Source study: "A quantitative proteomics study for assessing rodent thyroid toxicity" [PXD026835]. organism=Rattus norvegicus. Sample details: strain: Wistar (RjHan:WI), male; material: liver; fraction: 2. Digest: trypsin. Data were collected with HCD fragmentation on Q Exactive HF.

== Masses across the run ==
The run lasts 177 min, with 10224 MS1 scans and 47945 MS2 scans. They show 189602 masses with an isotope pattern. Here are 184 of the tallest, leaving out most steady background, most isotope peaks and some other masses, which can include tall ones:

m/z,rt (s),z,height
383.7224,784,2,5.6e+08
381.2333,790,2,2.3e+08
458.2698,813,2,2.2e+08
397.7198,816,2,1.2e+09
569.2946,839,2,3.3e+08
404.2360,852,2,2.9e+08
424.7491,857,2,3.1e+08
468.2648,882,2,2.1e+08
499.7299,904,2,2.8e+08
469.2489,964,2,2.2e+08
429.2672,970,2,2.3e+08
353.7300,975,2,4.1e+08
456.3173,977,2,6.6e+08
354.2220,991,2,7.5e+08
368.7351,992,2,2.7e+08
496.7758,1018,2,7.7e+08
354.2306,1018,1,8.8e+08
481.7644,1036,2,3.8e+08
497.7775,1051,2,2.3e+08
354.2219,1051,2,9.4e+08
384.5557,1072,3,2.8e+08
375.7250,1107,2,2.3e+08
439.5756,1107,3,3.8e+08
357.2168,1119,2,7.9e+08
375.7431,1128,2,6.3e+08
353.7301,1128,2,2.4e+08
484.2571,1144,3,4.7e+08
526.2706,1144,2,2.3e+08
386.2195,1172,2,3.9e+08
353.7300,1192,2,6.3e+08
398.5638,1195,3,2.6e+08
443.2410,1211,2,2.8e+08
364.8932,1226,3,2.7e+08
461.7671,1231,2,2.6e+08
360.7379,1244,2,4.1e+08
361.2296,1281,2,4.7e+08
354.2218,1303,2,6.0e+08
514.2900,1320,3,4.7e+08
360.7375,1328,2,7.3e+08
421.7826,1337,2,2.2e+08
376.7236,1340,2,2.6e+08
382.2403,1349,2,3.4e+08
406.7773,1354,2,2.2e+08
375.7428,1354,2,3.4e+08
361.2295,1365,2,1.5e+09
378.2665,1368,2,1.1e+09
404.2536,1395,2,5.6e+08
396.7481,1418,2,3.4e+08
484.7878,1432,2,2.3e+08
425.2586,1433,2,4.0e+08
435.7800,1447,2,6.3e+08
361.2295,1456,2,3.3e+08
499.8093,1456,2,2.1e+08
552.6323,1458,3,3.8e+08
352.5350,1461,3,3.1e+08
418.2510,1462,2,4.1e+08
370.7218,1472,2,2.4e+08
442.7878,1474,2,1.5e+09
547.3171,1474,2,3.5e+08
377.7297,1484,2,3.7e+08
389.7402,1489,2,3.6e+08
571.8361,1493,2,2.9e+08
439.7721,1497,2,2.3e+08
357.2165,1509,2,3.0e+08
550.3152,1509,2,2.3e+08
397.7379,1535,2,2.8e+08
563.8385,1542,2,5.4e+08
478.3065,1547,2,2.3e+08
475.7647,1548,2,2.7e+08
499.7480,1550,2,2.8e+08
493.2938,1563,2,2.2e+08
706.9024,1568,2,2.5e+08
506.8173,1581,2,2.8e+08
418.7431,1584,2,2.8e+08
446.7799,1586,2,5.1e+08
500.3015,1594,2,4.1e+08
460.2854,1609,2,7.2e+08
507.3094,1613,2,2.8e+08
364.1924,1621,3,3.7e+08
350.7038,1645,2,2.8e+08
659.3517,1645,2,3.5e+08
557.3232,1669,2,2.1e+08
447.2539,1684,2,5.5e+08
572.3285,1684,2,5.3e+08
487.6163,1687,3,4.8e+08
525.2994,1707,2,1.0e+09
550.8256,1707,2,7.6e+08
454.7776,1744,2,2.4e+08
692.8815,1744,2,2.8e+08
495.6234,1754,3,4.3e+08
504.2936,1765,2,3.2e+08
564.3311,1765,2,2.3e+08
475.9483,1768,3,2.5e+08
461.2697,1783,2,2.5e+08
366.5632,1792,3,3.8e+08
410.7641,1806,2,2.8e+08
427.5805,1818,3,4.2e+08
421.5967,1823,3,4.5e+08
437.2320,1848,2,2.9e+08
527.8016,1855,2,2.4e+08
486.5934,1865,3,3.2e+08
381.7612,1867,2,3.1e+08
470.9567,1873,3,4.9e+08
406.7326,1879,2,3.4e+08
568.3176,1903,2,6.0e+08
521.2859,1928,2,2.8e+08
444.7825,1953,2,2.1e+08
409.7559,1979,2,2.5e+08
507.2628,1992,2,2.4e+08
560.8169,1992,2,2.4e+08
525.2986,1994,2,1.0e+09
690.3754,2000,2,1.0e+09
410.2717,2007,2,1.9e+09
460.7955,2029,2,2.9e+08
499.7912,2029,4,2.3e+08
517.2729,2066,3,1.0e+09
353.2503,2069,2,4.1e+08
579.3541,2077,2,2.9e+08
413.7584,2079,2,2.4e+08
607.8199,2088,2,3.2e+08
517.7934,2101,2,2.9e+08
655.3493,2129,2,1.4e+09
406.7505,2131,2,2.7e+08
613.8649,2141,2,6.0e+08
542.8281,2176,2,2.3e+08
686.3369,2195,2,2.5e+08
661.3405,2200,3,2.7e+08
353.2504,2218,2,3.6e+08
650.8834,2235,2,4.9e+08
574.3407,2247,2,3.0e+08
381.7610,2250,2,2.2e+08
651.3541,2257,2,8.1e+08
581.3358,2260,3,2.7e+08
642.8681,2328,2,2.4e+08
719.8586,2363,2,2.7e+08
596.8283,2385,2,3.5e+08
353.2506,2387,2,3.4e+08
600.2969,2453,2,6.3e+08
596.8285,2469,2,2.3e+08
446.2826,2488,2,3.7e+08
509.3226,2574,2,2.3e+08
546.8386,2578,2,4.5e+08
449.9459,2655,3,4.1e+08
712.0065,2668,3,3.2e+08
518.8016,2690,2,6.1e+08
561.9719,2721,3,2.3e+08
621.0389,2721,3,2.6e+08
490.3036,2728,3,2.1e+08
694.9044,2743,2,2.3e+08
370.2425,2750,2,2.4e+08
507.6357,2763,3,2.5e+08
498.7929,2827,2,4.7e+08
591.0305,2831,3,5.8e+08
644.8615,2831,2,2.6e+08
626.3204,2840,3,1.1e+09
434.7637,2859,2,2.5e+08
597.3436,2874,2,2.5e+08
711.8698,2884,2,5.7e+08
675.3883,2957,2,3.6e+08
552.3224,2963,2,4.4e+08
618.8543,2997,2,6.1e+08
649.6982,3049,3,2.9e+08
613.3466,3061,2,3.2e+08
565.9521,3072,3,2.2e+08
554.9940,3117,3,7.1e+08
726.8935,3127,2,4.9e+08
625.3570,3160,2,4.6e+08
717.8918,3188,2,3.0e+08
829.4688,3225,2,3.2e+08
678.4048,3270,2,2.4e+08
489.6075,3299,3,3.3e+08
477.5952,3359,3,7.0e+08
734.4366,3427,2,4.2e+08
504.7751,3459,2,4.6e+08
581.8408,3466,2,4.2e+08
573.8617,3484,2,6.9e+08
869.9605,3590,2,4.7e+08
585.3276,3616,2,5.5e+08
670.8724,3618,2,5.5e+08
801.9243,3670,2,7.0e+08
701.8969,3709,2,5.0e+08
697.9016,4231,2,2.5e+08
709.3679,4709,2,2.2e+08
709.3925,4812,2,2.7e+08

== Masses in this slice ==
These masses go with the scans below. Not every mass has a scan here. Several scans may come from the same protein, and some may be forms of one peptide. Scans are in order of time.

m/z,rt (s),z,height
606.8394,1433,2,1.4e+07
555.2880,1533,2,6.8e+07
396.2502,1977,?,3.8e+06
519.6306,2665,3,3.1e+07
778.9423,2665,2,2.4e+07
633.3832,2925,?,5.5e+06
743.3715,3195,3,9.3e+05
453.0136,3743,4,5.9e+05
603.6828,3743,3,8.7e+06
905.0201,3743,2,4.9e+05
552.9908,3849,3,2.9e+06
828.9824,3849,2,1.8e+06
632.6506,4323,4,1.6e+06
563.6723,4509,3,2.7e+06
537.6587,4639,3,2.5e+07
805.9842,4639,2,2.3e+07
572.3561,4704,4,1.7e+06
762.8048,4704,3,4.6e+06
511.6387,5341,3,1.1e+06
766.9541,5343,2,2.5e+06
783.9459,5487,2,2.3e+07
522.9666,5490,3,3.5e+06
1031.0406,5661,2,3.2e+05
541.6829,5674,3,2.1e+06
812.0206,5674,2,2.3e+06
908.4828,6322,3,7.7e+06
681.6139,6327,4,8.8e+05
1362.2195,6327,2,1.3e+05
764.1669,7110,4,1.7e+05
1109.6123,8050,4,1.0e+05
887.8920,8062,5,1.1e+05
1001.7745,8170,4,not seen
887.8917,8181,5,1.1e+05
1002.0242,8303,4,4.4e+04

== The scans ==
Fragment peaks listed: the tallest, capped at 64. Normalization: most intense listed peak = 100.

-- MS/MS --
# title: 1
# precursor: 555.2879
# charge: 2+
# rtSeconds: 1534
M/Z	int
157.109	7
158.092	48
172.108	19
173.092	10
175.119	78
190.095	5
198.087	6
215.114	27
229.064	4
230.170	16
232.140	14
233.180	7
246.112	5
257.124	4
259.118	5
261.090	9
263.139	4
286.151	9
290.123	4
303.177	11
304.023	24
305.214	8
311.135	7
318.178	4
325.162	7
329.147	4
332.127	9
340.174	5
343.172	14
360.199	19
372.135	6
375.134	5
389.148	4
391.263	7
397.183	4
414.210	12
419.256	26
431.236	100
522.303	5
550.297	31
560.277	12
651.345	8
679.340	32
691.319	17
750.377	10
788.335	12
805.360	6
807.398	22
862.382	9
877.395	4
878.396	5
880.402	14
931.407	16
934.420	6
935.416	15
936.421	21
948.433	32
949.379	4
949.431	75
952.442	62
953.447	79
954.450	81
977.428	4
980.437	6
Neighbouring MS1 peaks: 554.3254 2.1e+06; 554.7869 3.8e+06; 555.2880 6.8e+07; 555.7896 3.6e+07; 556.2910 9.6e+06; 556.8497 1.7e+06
ID: [TMTpro]-NMEAGAGR (0.99)
Protein: Triokinase/FMN cyclase (Tkfc, Q4KLZ6)
Fragment ions: 157.11 y1-H2O | 158.09 y1-NH3 | 175.12 y1 | 215.11 y2-NH3 | 232.14 y2 | 257.12 internal AGAG | 261.09 internal ME | 286.15 y3-NH3 | 303.18 y3 | 305.21 whole tag | 329.15 internal EAGA | 332.13 internal MEA | 343.17 y4-NH3 | 360.20 y4 | 389.15 internal MEAG | 391.26 a1 | 414.21 y5-NH3 | 419.26 b1 | 431.24 y5 | 522.30 a2 | 550.30 b2 | 560.28 y6 | 651.35 a3 | 679.34 b3 | 691.32 y7 | 750.38 b4 | 807.40 b5

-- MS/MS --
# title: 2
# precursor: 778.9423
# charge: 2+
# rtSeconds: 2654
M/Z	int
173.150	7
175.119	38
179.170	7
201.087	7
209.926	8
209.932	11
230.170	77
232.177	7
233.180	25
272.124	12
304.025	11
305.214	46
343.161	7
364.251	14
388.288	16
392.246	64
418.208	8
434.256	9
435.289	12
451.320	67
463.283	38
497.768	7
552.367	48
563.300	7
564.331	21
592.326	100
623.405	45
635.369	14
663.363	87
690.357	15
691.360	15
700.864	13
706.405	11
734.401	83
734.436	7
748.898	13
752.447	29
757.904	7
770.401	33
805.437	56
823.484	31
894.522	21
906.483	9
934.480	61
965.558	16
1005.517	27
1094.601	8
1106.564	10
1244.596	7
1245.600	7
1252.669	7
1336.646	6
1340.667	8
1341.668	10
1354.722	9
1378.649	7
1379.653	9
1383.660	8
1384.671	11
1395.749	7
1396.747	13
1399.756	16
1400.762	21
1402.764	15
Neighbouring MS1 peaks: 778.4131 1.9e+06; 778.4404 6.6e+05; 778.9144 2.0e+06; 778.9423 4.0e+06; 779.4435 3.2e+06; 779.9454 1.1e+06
ID: [TMTpro]-SAEAAAEATK[TMTpro] (0.99)
Protein: Triokinase/FMN cyclase (Tkfc, Q4KLZ6)
Fragment ions: 201.09 internal AE | 272.12 internal AEA | 305.21 whole tag | 343.16 internal AEAA | 364.25 a1 | 392.25 b1 | 435.29 a2 | 451.32 y1 | 463.28 b2 | 552.37 y2 | 564.33 a3 | 592.33 b3 | 623.41 y3 | 635.37 a4 | 663.36 b4 | 706.41 a5 | 734.40 b5 | 734.44 y4-H2O | 752.45 y4 | 805.44 b6 | 823.48 y5 | 894.52 y6 | 906.48 a7 | 934.48 b7 | 965.56 y7 | 1005.52 b8 | 1094.60 y8 | 1106.56 b9

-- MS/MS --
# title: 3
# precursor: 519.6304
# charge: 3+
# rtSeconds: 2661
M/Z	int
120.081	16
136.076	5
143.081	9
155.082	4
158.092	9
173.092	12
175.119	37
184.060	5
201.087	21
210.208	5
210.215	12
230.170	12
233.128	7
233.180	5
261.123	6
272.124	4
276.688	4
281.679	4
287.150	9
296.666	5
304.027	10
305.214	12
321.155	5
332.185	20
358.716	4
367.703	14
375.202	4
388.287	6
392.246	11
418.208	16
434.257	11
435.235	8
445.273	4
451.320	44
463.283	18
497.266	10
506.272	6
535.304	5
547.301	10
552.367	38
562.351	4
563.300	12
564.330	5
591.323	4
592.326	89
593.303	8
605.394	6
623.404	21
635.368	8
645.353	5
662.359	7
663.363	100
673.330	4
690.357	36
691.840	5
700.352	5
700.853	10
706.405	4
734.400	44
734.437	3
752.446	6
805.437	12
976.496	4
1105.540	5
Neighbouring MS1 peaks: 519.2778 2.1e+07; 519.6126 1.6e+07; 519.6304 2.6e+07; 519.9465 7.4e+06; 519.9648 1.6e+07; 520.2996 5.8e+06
Same neutral mass as scan 2, at another charge and at about the same time. The peaks in common include that scan's b3, b4, b5, b6, y1, y2, y3 and y4.
ID: [TMTpro]-SAEAAAEATK[TMTpro] (0.99)
Protein: Triokinase/FMN cyclase (Tkfc, Q4KLZ6)
Fragment ions: 143.08 internal AA | 155.08 internal AT-H2O | 173.09 internal AT | 201.09 internal AE | 272.12 internal AEA | 276.69 y2++ | 305.21 whole tag | 392.25 b1 | 445.27 b2-H2O | 451.32 y1 | 463.28 b2 | 552.37 y2 | 564.33 a3 | 592.33 b3 | 605.39 y3-H2O | 623.40 y3 | 635.37 a4 | 645.35 b4-H2O | 663.36 b4 | 706.41 a5 | 734.40 b5 | 734.44 y4-H2O | 752.45 y4 | 805.44 b6
Another precursor seems to contribute: [TMTpro]-EEFRPSAPYR, 3+, precursor 519.28. Ions: 175.12 y1 | 435.24 y3 | 506.27 y4 | 563.30 b2 | 593.30 y5 | 690.36 y6

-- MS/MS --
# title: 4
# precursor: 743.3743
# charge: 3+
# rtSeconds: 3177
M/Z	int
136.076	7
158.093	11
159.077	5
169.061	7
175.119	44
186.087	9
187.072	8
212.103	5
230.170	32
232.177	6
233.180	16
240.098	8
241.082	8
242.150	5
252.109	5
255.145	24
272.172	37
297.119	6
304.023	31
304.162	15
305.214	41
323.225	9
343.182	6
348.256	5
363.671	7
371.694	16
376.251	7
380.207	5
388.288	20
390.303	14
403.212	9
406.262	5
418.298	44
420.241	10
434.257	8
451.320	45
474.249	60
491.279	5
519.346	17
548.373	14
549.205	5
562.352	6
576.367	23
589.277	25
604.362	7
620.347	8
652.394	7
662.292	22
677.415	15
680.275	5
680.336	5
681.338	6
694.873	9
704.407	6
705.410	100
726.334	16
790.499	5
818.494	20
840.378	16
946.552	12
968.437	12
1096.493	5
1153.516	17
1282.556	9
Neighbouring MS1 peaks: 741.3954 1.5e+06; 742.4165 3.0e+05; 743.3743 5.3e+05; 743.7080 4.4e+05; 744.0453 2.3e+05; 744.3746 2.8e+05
ID: [TMTpro]-LTGELQEGQQNHDAMPR (0.99)
Protein: Golgi integral membrane protein 4 (Golim4, Q5BJK8)
Fragment ions: 158.09 y1-NH3 | 159.08 internal TG | 169.06 internal GE-H2O | 175.12 y1 | 186.09 internal GQ | 187.07 internal GE | 242.15 internal LQ | 252.11 internal NH | 255.15 y2-NH3 | 272.17 y2 | 305.21 whole tag | 363.67 y6++ | 390.30 a1 | 403.21 y3 | 418.30 b1 | 474.25 y4 | 519.35 b2 | 548.37 a3 | 576.37 b3 | 589.28 y5 | 677.42 a4 | 705.41 b4 | 726.33 y6 | 790.50 a5 | 818.49 b5 | 840.38 y7 | 946.55 b6 | 968.44 y8 | 1096.49 y9 | 1153.52 y10 | 1282.56 y11

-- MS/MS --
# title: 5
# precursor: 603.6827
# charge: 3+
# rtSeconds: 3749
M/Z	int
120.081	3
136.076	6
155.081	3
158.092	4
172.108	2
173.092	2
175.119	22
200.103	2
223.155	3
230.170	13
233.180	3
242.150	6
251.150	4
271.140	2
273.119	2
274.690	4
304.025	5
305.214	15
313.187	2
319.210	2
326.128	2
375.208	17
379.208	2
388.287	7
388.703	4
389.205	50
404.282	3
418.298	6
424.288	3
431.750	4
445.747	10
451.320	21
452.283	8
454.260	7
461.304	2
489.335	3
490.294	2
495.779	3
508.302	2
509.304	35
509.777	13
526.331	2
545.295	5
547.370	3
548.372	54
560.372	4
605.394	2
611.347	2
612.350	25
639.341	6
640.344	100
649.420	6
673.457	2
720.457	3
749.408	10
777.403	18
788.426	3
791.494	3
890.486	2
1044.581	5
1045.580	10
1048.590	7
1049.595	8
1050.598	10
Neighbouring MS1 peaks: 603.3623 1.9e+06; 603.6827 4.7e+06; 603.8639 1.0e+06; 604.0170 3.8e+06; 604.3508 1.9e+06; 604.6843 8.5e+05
ID: [TMTpro]-FGMHLQAATPK[TMTpro] (0.99)
Protein: Ornithine transcarbamylase, mitochondrial (Otc, P00481)
Fragment ions: 120.08 imm F | 155.08 internal AT-H2O | 172.11 internal QA-CO | 173.09 internal AT | 200.10 internal QA | 223.16 internal HL-CO | 242.15 internal LQ | 251.15 internal HL | 271.14 internal QAA | 274.69 y2++ | 305.21 whole tag | 313.19 internal LQA | 326.13 internal GMH | 379.21 internal HLQ | 389.21 b4++ | 424.29 a1 | 445.75 b5++ | 451.32 y1 | 452.28 b1 | 509.30 b2 | 509.78 b6++ | 545.30 b7++ | 548.37 y2 | 612.35 a3 | 640.34 b3 | 649.42 y3 | 720.46 y4 | 749.41 a4 | 777.40 b4 | 791.49 y5 | 890.49 b5

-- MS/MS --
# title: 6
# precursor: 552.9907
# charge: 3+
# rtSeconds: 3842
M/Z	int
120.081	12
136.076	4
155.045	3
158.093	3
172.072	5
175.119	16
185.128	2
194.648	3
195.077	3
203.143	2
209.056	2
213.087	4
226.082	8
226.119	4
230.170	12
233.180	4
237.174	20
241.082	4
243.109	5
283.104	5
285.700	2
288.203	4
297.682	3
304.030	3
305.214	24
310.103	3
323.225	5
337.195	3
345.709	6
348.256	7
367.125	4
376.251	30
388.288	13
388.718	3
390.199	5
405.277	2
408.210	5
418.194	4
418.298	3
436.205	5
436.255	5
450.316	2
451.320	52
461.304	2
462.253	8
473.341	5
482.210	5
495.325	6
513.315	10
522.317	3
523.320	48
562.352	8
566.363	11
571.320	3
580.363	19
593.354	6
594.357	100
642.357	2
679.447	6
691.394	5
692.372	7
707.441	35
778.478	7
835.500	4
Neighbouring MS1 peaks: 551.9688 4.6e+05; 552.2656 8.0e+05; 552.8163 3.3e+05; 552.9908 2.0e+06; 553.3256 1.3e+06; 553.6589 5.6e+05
ID: [TMTpro]-AFAAIGEQNK[TMTpro] (0.85); else [TMTpro]-AFAIAGEQNK[TMTpro] (0.10)
Two adjacent residues could be the other way round.
Protein: RCG58531, isoform CRA_b (Lin28b, A6K6U9)
Fragment ions (top candidate): 120.08 imm F | 185.13 internal AI | 243.11 internal QN | 305.21 whole tag | 348.26 a1 | 376.25 b1 | 451.32 y1 | 495.33 a2 | 523.32 b2 | 566.36 a3 | 594.36 b3 | 778.48 b5 | 835.50 b6

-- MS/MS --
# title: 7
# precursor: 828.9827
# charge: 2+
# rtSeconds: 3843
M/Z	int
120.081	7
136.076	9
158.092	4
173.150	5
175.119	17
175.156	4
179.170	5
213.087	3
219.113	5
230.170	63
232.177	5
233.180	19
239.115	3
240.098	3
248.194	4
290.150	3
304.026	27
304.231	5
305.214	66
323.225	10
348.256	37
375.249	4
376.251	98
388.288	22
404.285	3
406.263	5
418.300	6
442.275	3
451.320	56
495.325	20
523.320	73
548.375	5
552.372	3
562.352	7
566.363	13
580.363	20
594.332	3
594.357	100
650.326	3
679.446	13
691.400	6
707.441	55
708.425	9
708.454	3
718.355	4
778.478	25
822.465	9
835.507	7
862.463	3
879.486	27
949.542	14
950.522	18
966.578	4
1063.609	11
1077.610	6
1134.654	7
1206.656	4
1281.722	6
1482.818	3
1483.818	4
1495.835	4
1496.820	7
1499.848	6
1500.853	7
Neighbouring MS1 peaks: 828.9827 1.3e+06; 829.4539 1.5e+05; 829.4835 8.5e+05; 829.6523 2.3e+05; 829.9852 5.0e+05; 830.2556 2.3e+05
ID: [TMTpro]-AFAIAGEQNK[TMTpro] (0.65); else [TMTpro]-AFAAIGEQNK[TMTpro] (0.10)
Two adjacent residues could be the other way round.
Fragment ions (top candidate): 120.08 imm F | 219.11 internal FA | 305.21 whole tag | 348.26 a1 | 376.25 b1 | 451.32 y1 | 495.33 a2 | 523.32 b2 | 566.36 a3 | 594.36 b3 | 679.45 a4 | 707.44 b4 | 778.48 b5 | 822.47 y4 | 835.51 b6 | 862.46 y5-NH3 | 879.49 y5 | 950.52 y6 | 1063.61 y7 | 1134.65 y8 | 1206.66 b9 | 1281.72 y9

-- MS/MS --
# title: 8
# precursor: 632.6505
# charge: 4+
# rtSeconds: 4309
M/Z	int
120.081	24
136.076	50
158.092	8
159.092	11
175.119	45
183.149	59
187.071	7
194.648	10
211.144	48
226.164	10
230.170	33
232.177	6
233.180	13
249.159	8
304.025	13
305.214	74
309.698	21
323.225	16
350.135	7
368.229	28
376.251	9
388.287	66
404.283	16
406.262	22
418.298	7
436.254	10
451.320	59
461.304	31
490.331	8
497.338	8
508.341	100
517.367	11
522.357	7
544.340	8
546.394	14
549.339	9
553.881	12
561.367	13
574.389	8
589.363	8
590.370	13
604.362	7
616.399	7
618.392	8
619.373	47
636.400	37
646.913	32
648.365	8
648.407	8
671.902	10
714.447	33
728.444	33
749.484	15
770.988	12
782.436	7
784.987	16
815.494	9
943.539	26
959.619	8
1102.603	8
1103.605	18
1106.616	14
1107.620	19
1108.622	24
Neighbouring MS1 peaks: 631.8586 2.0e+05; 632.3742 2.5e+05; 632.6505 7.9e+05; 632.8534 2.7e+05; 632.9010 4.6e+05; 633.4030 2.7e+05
ID: IK[TMTpro]QK[TMTpro]GEYLPLLQGK[TMTpro] (0.99)
Protein: Ornithine transcarbamylase, mitochondrial (Otc, P00481)
Fragment ions: 136.08 imm Y | 226.16 y1++ | 305.21 whole tag | 350.14 internal GEY | 451.32 y1 | 490.33 y2-H2O | 508.34 y2 | 546.39 b2 | 553.88 b4++ | 618.39 y8++ | 619.37 y3-NH3 | 636.40 y3 | 646.91 b6++ | 728.44 b7++ | 749.48 y4 | 782.44 internal K[TMTpro]GEY | 784.99 b8++ | 959.62 y6

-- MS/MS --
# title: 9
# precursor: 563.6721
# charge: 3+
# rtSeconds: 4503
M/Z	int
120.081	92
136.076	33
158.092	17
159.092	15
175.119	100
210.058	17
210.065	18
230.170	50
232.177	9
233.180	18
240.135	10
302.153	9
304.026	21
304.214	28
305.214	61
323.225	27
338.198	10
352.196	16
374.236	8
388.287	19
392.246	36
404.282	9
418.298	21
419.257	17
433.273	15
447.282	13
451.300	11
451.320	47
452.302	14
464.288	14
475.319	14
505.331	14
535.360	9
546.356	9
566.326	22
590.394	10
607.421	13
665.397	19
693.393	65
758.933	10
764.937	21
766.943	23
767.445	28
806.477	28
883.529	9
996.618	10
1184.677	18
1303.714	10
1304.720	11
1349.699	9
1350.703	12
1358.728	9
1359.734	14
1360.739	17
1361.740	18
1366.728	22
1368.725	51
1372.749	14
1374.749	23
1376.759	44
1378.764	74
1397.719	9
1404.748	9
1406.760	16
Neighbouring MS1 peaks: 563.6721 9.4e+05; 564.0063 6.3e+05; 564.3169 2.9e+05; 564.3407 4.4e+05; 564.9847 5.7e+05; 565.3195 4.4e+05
ID: [TMTpro]-SLGMIFEK[TMTpro]R (0.99)
Protein: Ornithine transcarbamylase, mitochondrial (Otc, P00481)
Fragment ions: 120.08 imm F | 158.09 y1-NH3 | 175.12 y1 | 302.15 internal LGM | 304.21 y2++ | 305.21 whole tag | 392.25 b1 | 505.33 b2 | 590.39 y2-NH3 | 607.42 y2 | 665.40 a4 | 693.39 b4 | 806.48 b5 | 883.53 y4 | 996.62 y5 | 1184.68 y7

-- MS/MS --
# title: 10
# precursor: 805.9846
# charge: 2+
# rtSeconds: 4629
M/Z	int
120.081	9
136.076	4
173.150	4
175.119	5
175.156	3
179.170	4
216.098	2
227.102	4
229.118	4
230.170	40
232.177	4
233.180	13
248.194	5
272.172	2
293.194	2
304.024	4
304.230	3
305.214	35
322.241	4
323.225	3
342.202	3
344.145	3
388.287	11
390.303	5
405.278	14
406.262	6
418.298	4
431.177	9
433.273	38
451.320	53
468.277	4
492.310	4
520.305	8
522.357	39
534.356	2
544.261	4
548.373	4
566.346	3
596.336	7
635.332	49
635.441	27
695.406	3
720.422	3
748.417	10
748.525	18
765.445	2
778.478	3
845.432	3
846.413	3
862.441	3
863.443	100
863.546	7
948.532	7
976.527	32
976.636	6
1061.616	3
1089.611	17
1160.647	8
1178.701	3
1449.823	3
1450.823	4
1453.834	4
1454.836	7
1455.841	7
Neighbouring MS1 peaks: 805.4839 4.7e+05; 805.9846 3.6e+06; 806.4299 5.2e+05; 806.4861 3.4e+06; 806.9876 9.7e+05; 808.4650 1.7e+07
ID: [TMTpro]-QSDLDILAK[TMTpro] (0.99)
Protein: Ornithine transcarbamylase, mitochondrial (Otc, P00481)
Fragment ions: 229.12 internal DL | 305.21 whole tag | 342.20 internal LDI | 344.15 internal DLD | 405.28 a1 | 431.18 internal SDLD | 433.27 b1 | 451.32 y1 | 492.31 a2 | 520.31 b2 | 522.36 y2 | 635.33 b3 | 635.44 y3 | 720.42 a4 | 748.42 b4 | 748.53 y4 | 845.43 b5-H2O | 846.41 b5-NH3 | 863.44 b5 | 863.55 y5 | 948.53 a6 | 976.53 b6 | 976.64 y6 | 1061.62 a7 | 1089.61 b7 | 1160.65 b8 | 1178.70 y8

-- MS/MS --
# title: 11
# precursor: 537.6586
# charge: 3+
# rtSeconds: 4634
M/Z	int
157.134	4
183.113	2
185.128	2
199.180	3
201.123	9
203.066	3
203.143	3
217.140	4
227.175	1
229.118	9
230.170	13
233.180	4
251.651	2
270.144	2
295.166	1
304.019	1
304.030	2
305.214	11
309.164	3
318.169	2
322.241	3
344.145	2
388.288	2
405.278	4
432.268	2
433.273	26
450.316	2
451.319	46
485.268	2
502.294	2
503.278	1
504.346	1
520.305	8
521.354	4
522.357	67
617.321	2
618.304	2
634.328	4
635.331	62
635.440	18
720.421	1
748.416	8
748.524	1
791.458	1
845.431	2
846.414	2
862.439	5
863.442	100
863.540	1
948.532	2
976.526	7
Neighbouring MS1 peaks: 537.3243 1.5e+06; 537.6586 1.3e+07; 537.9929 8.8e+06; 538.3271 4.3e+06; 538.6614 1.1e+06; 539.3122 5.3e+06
Same neutral mass as scan 10, in a different charge state and at about the same time. The peaks in common include scan 10's b3, b4, b5, b6, y1, y2, y3 and y4.
ID: [TMTpro]-QSDLDILAK[TMTpro] (0.99)
Protein: Ornithine transcarbamylase, mitochondrial (Otc, P00481)
Fragment ions: 157.13 internal LA-CO | 185.13 internal LA | 199.18 internal IL-CO | 201.12 internal DL-CO | 203.07 internal SD | 227.18 internal IL | 229.12 internal DL | 305.21 whole tag | 344.15 internal DLD | 405.28 a1 | 433.27 b1 | 451.32 y1 | 502.29 b2-H2O | 503.28 b2-NH3 | 504.35 y2-H2O | 520.31 b2 | 522.36 y2 | 617.32 b3-H2O | 618.30 b3-NH3 | 635.33 b3 | 635.44 y3 | 720.42 a4 | 748.42 b4 | 748.52 y4 | 845.43 b5-H2O | 846.41 b5-NH3 | 863.44 b5 | 948.53 a6 | 976.53 b6

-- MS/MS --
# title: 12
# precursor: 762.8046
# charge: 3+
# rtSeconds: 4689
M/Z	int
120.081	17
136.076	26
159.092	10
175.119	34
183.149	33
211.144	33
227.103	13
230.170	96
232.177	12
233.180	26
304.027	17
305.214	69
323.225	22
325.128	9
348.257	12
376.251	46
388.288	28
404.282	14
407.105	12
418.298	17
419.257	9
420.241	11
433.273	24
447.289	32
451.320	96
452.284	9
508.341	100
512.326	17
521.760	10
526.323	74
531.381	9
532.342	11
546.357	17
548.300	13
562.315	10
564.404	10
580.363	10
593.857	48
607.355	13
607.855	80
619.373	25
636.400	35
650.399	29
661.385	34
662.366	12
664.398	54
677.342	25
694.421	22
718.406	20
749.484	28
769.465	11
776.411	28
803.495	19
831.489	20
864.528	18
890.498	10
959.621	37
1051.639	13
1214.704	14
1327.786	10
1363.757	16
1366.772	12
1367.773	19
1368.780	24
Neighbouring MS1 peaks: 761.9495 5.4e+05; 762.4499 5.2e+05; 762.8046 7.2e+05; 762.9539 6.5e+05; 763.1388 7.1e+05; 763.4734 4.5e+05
Compared with scan 8, the neutral mass is about 241.18 Da lighter. The peaks in common include that scan's y1, y2, y3, y4 and y6. Shifted by that mass, divided by the ion's charge: scan 8's b6++ to 526.32 (b4++ here), b7++ to 607.86 (b5++ here), b8++ to 664.40 (b6++ here).
ID: [TMTpro]-QK[TMTpro]GEYLPLLQGK[TMTpro] (0.99)
Protein: Ornithine transcarbamylase, mitochondrial (Otc, P00481)
Fragment ions: 136.08 imm Y | 305.21 whole tag | 433.27 b1 | 451.32 y1 | 452.28 internal PLLQ | 508.34 y2 | 526.32 b4++ | 607.86 b5++ | 619.37 y3-NH3 | 636.40 y3 | 664.40 b6++ | 749.48 y4 | 769.47 b8++ | 959.62 y6 | 1051.64 b4 | 1214.70 b5 | 1327.79 b6

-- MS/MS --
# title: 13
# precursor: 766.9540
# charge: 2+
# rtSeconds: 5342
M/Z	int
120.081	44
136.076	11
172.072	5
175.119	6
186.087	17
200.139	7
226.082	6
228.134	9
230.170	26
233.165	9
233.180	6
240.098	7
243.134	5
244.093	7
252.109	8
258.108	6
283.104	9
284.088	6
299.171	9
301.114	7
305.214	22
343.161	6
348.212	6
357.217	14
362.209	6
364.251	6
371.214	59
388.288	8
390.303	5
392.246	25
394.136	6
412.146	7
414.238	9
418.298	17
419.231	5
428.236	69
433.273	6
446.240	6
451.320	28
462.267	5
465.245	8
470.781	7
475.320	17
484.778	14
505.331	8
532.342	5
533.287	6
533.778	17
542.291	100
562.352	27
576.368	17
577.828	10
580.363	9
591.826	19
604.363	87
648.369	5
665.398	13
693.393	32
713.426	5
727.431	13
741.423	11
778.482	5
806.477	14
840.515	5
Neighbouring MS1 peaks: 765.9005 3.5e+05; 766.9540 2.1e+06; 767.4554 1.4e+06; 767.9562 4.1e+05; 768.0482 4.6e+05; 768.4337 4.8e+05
Compared with scan 9, this peptide measures about 156.10 Da lighter. Shared peaks include that scan's b1, b2, b4 and b5. Shifted by that mass: scan 9's y2 to 451.32 (y1 here), y4 to 727.43 (y3 here), y5 to 840.52 (y4 here).
ID: [TMTpro]-SLGMIFEK[TMTpro] (0.99)
Protein: Ornithine transcarbamylase, mitochondrial (Otc, P00481)
Fragment ions: 120.08 imm F | 305.21 whole tag | 364.25 a1 | 392.25 b1 | 451.32 y1 | 505.33 b2 | 562.35 b3 | 580.36 y2 | 665.40 a4 | 693.39 b4 | 727.43 y3 | 778.48 a5 | 806.48 b5 | 840.52 y4

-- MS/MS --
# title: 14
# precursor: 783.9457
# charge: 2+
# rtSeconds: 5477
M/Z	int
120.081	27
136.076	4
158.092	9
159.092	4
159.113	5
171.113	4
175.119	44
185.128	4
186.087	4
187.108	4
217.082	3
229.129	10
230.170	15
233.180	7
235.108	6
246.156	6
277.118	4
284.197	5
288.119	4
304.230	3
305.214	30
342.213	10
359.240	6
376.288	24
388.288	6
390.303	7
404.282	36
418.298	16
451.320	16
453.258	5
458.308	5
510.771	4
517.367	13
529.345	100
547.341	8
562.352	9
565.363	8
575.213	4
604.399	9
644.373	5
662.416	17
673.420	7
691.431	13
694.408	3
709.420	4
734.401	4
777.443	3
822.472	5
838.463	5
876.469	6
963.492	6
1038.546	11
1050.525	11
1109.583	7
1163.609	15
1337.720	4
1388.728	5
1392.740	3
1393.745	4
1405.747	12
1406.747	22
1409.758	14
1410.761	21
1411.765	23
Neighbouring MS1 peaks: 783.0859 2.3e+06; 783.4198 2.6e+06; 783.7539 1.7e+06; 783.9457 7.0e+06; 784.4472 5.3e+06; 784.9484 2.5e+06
ID: [TMTpro]-VLSSMTDAVLAR (0.99)
Protein: Ornithine transcarbamylase, mitochondrial (Otc, P00481)
Fragment ions: 158.09 y1-NH3 | 171.11 internal AV | 175.12 y1 | 185.13 internal LA | 217.08 internal TD | 229.13 y2-NH3 | 246.16 y2 | 284.20 internal AVL | 288.12 internal TDA | 305.21 whole tag | 342.21 y3-NH3 | 359.24 y3 | 376.29 a1 | 404.28 b1 | 458.31 y4 | 517.37 b2 | 529.35 y5 | 604.40 b3 | 644.37 y6 | 673.42 b4-H2O | 691.43 b4 | 822.47 b5 | 876.47 y8 | 963.49 y9 | 1038.55 b7 | 1050.53 y10 | 1109.58 b8 | 1163.61 y11

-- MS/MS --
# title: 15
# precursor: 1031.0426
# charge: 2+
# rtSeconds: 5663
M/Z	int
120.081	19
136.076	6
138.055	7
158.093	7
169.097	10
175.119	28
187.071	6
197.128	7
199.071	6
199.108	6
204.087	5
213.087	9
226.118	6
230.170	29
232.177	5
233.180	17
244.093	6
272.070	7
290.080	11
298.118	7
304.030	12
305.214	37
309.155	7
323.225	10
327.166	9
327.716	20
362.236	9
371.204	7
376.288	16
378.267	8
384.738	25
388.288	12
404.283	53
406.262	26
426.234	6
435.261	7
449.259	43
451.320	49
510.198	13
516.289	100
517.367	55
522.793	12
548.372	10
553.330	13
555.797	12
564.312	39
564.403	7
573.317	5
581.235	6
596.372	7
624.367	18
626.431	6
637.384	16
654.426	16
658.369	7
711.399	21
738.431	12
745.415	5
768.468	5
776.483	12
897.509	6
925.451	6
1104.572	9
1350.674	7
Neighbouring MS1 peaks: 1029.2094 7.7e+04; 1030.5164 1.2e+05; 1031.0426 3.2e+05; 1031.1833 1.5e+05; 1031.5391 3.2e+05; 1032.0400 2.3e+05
ID: [TMTpro]-TFASPTQVFFDGANVR (0.80)
Protein: ATP synthase F(1) complex subunit delta, mitochondrial (Atp5f1d, P35434), if the peptide is right
Fragment ions: 120.08 imm F | 158.09 y1-NH3 | 175.12 y1 | 244.09 internal DGA | 305.21 whole tag | 309.16 internal PTQ-H2O | 327.17 internal PTQ | 371.20 y3-NH3 | 378.27 a1 | 406.26 b1 | 426.23 internal PTQV | 516.29 y5 | 553.33 b2 | 596.37 a3 | 624.37 b3 | 711.40 b4 | 925.45 y8 | 1350.67 y12

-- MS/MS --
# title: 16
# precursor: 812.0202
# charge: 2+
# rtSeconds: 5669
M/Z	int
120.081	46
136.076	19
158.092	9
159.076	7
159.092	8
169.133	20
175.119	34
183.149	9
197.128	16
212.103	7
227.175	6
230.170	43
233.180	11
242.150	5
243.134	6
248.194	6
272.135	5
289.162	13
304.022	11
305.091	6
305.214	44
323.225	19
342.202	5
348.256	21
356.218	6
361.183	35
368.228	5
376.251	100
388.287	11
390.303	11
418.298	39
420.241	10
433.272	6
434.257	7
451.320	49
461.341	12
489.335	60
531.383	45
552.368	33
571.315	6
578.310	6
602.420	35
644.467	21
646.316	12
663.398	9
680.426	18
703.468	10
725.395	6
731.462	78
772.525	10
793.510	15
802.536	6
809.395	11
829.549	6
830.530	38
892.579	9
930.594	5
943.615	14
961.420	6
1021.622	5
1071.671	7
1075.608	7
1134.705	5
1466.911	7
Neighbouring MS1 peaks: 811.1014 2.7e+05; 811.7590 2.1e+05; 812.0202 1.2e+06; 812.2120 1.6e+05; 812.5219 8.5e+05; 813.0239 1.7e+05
ID: [TMTpro]-AILEVLQTK[TMTpro] (0.99)
Protein: Triokinase/FMN cyclase (Tkfc, Q4KLZ6)
Fragment ions: 227.18 internal IL | 242.15 internal LQ | 243.13 internal LE | 305.21 whole tag | 342.20 internal LEV | 348.26 a1 | 356.22 internal ILE | 376.25 b1 | 451.32 y1 | 461.34 a2 | 489.34 b2 | 552.37 y2 | 602.42 b3 | 663.40 y3-NH3 | 680.43 y3 | 703.47 a4 | 731.46 b4 | 793.51 y4 | 802.54 a5 | 830.53 b5 | 892.58 y5 | 943.62 b6 | 1021.62 y6 | 1071.67 b7 | 1134.71 y7

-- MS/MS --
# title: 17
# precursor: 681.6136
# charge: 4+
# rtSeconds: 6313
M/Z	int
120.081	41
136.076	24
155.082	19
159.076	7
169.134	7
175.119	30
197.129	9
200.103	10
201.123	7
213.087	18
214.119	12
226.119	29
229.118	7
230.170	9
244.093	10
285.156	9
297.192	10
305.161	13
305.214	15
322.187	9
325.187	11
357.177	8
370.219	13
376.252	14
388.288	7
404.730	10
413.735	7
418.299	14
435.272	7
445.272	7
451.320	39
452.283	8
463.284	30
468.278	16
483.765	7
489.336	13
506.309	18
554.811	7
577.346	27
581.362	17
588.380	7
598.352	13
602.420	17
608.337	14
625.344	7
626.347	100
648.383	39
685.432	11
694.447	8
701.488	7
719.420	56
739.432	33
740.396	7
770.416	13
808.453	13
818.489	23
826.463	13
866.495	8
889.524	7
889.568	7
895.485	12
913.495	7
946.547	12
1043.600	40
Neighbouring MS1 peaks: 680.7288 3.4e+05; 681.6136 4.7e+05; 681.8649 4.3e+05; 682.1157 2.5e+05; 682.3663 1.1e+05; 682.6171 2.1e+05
ID: [TMTpro]-ASYISSAQLDQPDPGAVAAAAIFR (0.99)
Protein: Triokinase/FMN cyclase (Tkfc, Q4KLZ6)
Fragment ions: 120.08 imm F | 136.08 imm Y | 155.08 internal PG | 159.08 internal SA | 175.12 y1 | 200.10 internal AQ | 201.12 internal IS | 213.09 internal PD | 214.12 internal AAA | 226.12 internal QP | 229.12 internal LD | 244.09 internal DQ | 285.16 internal AAAA | 305.16 y2-NH3 | 305.21 whole tag | 322.19 y2 | 325.19 internal PGAV | 357.18 internal QLD | 376.25 b1 | 435.27 y3 | 463.28 b2 | 506.31 y4 | 577.35 y5 | 598.35 a3 | 608.34 b3-H2O | 626.35 b3 | 648.38 y6 | 719.42 y7 | 739.43 b4 | 808.45 b5-H2O | 818.49 y8 | 826.46 b5 | 889.52 y9 | 895.49 b6-H2O | 913.50 b6 | 946.55 y10 | 1043.60 y11

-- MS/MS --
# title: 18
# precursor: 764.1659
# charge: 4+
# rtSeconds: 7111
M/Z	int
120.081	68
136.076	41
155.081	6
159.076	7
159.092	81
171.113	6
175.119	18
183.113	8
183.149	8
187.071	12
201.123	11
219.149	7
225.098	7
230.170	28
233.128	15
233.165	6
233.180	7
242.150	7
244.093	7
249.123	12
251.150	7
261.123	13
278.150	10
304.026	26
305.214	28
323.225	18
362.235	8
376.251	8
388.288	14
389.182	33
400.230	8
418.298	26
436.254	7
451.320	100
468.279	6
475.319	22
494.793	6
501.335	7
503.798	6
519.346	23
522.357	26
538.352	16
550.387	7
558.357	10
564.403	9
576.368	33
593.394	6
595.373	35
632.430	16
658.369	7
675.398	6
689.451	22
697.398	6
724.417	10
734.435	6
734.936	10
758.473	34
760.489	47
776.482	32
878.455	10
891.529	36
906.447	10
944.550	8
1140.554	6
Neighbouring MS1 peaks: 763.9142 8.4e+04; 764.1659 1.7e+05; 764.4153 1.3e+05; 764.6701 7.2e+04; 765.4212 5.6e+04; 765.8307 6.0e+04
ID: [TMTpro]-GLTLSWIGDGNNILHSIMM[Oxidation]SAAK[TMTpro] (0.55); else [TMTpro]-GLTLSWIGDGNNILHSIM[Oxidation]MSAAK[TMTpro] (0.35)
The fragments leave the site open.
Protein: Ornithine transcarbamylase, mitochondrial (Otc, P00481)
Fragment ions (top candidate): 159.09 imm W | 305.21 whole tag | 362.24 b1 | 451.32 y1 | 475.32 b2 | 522.36 y2 | 558.36 b3-H2O | 576.37 b3 | 593.39 y3 | 689.45 b4 | 758.47 b5-H2O | 776.48 b5 | 944.55 b6-H2O

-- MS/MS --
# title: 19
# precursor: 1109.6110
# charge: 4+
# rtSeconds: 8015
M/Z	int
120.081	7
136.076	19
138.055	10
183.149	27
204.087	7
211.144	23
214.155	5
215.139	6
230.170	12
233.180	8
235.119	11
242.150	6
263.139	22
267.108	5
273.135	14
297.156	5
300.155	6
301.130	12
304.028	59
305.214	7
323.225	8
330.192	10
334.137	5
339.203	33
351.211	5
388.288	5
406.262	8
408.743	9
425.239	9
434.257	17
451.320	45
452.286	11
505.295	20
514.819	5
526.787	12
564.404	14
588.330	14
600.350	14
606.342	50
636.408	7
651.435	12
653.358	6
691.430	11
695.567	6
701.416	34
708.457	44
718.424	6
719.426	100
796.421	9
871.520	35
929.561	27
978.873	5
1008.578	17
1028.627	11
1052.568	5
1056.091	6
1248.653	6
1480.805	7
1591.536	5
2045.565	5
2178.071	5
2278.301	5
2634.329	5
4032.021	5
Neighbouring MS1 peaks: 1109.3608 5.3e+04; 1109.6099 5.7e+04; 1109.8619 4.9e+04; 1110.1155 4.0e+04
ID: [TMTpro]-EATIPIVNGLSDLYHPIQILADYLTLQEHYGSLK[TMTpro] at M+2 (0.40); else [TMTpro]-EATIPIVNGLSDLYHPIQILADYLTLQ[Deamidated]EHYGSLK[TMTpro] at M+1 (0.35); else [TMTpro]-EATIPIVNGLSDLYHPIQ[Deamidated]ILADYLTLQEHYGSLK[TMTpro] at M+1 (0.05); else [TMTpro]-EATIPIVN[Deamidated]GLSDLYHPIQILADYLTLQEHYGSLK[TMTpro] at M+1 (0.05)
The 1 Da shift has two readings: isotope or deamidation.
Protein: Ornithine transcarbamylase, mitochondrial (Otc, P00481)
Fragment ions (top candidate): 136.08 imm Y | 183.15 internal IP-CO | 211.14 internal IP | 214.16 internal IQ-CO | 215.14 internal TI | 235.12 internal HP | 242.15 internal IQ | 267.11 internal EH | 273.14 internal YH-CO | 300.16 internal LAD | 301.13 internal YH | 305.21 whole tag | 339.20 internal PIQ | 406.26 a1 | 434.26 b1 | 451.32 y1 | 452.29 internal PIQI | 505.30 b2 | 564.40 y2 | 588.33 b3-H2O | 606.34 b3 | 636.41 internal PIQILA | 651.44 y3 | 691.43 y4-NH3 | 701.42 b4-H2O | 708.46 y4 | 719.43 b4 | 871.52 y5 | 929.56 b6 | 1008.58 y6 | 1028.63 b7 | 1248.65 y8-NH3

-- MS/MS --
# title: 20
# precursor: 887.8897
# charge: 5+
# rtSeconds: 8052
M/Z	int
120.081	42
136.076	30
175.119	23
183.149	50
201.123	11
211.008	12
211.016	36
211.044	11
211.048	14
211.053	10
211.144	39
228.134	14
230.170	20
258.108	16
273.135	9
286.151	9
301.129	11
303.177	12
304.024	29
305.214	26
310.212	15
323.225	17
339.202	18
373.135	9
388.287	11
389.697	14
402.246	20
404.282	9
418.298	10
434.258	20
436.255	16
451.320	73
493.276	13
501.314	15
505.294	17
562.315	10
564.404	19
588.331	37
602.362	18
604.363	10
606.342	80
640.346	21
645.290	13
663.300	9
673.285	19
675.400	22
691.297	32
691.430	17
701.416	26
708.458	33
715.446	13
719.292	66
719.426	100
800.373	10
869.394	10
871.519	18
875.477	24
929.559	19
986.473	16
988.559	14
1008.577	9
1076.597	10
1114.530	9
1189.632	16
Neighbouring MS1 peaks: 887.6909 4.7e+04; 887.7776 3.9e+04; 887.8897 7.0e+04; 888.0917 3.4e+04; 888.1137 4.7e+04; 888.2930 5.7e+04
ID: [TMTpro]-EATIPIVN[Deamidated]GLSDLYHPIQILADYLTLQEHYGSLK[TMTpro] at M+1 (0.80)
Protein: Ornithine transcarbamylase, mitochondrial (Otc, P00481), if the peptide is right
Fragment ions: 136.08 imm Y | 305.21 whole tag | 310.21 internal PIV | 339.20 internal PIQ | 434.26 b1 | 451.32 y1 | 505.29 b2 | 564.40 y2 | 588.33 b3-H2O | 606.34 b3 | 691.43 y4-NH3 | 701.42 b4-H2O | 708.46 y4 | 719.43 b4 | 871.52 y5 | 929.56 b6 | 1008.58 y6

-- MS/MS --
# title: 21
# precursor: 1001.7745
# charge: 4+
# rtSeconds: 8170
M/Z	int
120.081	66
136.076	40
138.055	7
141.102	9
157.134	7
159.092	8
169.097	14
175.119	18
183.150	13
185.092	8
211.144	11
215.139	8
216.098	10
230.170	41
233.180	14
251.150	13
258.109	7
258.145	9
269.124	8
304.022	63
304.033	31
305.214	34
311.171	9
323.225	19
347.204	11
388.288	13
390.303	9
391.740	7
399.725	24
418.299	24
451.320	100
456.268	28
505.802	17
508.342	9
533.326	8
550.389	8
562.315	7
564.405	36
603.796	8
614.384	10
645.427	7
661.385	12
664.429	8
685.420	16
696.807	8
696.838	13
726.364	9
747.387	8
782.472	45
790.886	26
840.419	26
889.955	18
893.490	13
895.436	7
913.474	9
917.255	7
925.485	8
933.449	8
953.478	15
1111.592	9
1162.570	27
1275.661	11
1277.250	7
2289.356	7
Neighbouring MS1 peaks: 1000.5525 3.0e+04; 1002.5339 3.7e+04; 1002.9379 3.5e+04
ID: [TMTpro]-LSTETGFALLGGHPSFLTTQDIHLGVNESLTDTAR at M+1 (0.60)
Protein: Ornithine transcarbamylase, mitochondrial (Otc, P00481), if the peptide is right
Fragment ions: 120.08 imm F | 175.12 y1 | 305.21 whole tag | 347.20 y3 | 390.30 a1 | 418.30 b1 | 893.49 b6 | 1111.59 b8 | 1162.57 y11 | 1275.66 y12

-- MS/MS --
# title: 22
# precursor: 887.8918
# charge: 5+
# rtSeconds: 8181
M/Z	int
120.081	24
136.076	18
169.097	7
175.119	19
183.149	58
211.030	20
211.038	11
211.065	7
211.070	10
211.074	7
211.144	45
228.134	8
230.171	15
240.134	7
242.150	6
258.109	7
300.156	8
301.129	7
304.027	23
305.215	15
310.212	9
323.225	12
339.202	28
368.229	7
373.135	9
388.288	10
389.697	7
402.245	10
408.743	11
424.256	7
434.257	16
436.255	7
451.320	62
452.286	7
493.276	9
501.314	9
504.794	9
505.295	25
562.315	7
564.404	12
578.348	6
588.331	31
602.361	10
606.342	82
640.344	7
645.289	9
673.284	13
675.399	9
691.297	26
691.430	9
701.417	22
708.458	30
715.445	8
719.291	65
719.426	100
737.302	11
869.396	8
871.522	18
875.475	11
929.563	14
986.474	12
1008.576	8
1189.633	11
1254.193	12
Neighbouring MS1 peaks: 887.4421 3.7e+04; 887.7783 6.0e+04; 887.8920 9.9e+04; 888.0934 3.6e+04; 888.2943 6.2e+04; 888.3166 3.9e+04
ID: [TMTpro]-EATIPIVNGLSDLYHPIQILADYLTLQEHYGSLK[TMTpro] at M+2 (0.65); else [TMTpro]-EATIPIVN[Deamidated]GLSDLYHPIQILADYLTLQEHYGSLK[TMTpro] at M+1 (0.15)
The 1 Da shift has two readings: isotope or deamidation.
Protein: Ornithine transcarbamylase, mitochondrial (Otc, P00481), if the peptide is right
Fragment ions (top candidate): 136.08 imm Y | 183.15 internal IP-CO | 211.14 internal IP | 242.15 internal IQ | 258.11 internal QE | 300.16 internal LAD | 301.13 internal YH | 305.22 whole tag | 310.21 internal PIV | 339.20 internal PIQ | 424.26 internal PIVN | 434.26 b1 | 451.32 y1 | 452.29 internal PIQI | 504.79 y6++ | 505.30 b2 | 564.40 y2 | 578.35 a3 | 588.33 b3-H2O | 606.34 b3 | 691.43 y4-NH3 | 701.42 b4-H2O | 708.46 y4 | 719.43 b4 | 871.52 y5 | 929.56 b6 | 1008.58 y6

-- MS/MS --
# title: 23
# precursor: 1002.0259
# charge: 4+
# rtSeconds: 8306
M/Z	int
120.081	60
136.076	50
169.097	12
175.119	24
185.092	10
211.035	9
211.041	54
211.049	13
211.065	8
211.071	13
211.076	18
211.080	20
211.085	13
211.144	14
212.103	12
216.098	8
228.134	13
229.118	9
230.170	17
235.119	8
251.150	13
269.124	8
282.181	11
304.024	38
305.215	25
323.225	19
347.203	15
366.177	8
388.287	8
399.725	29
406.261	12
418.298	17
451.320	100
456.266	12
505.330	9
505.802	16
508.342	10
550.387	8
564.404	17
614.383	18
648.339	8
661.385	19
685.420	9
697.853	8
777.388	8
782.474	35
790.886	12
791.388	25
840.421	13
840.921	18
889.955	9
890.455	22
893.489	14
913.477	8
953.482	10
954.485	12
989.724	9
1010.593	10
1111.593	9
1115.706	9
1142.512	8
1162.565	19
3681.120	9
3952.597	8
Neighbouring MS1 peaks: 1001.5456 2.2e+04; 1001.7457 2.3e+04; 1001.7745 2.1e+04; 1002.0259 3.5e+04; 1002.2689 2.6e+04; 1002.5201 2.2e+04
ID: [TMTpro]-LSTETGFALLGGHPSFLTTQDIHLGVNESLTDTAR at M+2 (0.60)
Protein: Ornithine transcarbamylase, mitochondrial (Otc, P00481), if the peptide is right
Fragment ions: 120.08 imm F | 175.12 y1 | 305.22 whole tag | 347.20 y3 | 418.30 b1 | 505.33 b2 | 697.85 y13-H2O++ | 893.49 b6 | 1111.59 b8 | 1162.57 y11

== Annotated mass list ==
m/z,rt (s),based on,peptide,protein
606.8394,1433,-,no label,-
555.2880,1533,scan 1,[TMTpro]-NMEAGAGR,Tkfc
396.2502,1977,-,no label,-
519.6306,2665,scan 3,[TMTpro]-SAEAAAEATK[TMTpro],Tkfc
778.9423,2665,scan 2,[TMTpro]-SAEAAAEATK[TMTpro],Tkfc
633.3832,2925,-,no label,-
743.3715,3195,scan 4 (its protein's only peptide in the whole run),[TMTpro]-LTGELQEGQQNHDAMPR,Golim4 (rests on one peptide)
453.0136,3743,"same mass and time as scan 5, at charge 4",[TMTpro]-FGMHLQAATPK[TMTpro],Otc
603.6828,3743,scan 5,[TMTpro]-FGMHLQAATPK[TMTpro],Otc
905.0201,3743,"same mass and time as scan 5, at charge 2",[TMTpro]-FGMHLQAATPK[TMTpro],Otc
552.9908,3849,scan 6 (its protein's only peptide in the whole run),[TMTpro]-AFAAIGEQNK[TMTpro],Lin28b (rests on one peptide)
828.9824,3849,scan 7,[TMTpro]-AFAIAGEQNK[TMTpro] (uncertain),-
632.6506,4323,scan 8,IK[TMTpro]QK[TMTpro]GEYLPLLQGK[TMTpro],Otc
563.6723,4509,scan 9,[TMTpro]-SLGMIFEK[TMTpro]R,Otc
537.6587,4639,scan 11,[TMTpro]-QSDLDILAK[TMTpro],Otc
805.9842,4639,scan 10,[TMTpro]-QSDLDILAK[TMTpro],Otc
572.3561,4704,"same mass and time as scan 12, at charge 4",[TMTpro]-QK[TMTpro]GEYLPLLQGK[TMTpro],Otc
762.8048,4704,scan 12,[TMTpro]-QK[TMTpro]GEYLPLLQGK[TMTpro],Otc
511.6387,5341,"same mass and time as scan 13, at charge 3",[TMTpro]-SLGMIFEK[TMTpro],Otc
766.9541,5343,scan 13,[TMTpro]-SLGMIFEK[TMTpro],Otc
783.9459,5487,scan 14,[TMTpro]-VLSSMTDAVLAR,Otc
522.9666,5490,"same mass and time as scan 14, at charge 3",[TMTpro]-VLSSMTDAVLAR,Otc
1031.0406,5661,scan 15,[TMTpro]-TFASPTQVFFDGANVR (uncertain),"Atp5f1d, if the peptide is right"
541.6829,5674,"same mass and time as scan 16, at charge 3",[TMTpro]-AILEVLQTK[TMTpro],Tkfc
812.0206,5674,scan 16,[TMTpro]-AILEVLQTK[TMTpro],Tkfc
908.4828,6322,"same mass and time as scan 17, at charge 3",[TMTpro]-ASYISSAQLDQPDPGAVAAAAIFR,Tkfc
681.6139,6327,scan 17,[TMTpro]-ASYISSAQLDQPDPGAVAAAAIFR,Tkfc
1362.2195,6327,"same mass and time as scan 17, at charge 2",[TMTpro]-ASYISSAQLDQPDPGAVAAAAIFR,Tkfc
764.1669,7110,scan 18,[TMTpro]-GLTLSWIGDGNNILHSIMM[Oxidation]SAAK[TMTpro] (site uncertain),Otc
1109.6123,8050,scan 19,[TMTpro]-EATIPIVNGLSDLYHPIQILADYLTLQEHYGSLK[TMTpro] at M+2 (uncertain),Otc
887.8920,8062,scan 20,[TMTpro]-EATIPIVN[Deamidated]GLSDLYHPIQILADYLTLQEHYGSLK[TMTpro] at M+1 (uncertain),"Otc, if the peptide is right"
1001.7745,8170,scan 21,[TMTpro]-LSTETGFALLGGHPSFLTTQDIHLGVNESLTDTAR at M+1 (uncertain),"Otc, if the peptide is right"
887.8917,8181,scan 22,[TMTpro]-EATIPIVNGLSDLYHPIQILADYLTLQEHYGSLK[TMTpro] at M+2 (uncertain),"Otc, if the peptide is right"
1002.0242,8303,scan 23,[TMTpro]-LSTETGFALLGGHPSFLTTQDIHLGVNESLTDTAR at M+2 (uncertain),"Otc, if the peptide is right"

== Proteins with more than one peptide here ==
- Scans 1, 2, 3, 16 and 17: 4 peptides of Triokinase/FMN cyclase (Tkfc, Q4KLZ6). These scans cover residues 526-576 of its 578 residues.
- Scans 5, 8, 9, 10, 11, 12, 13, 14, 18 and 19: 9 peptides of Ornithine transcarbamylase, mitochondrial (Otc, P00481). These scans cover residues 67-89, 130-141 and 145-221 of its 354 residues. Scans 20, 21, 22 and 23 may belong here too.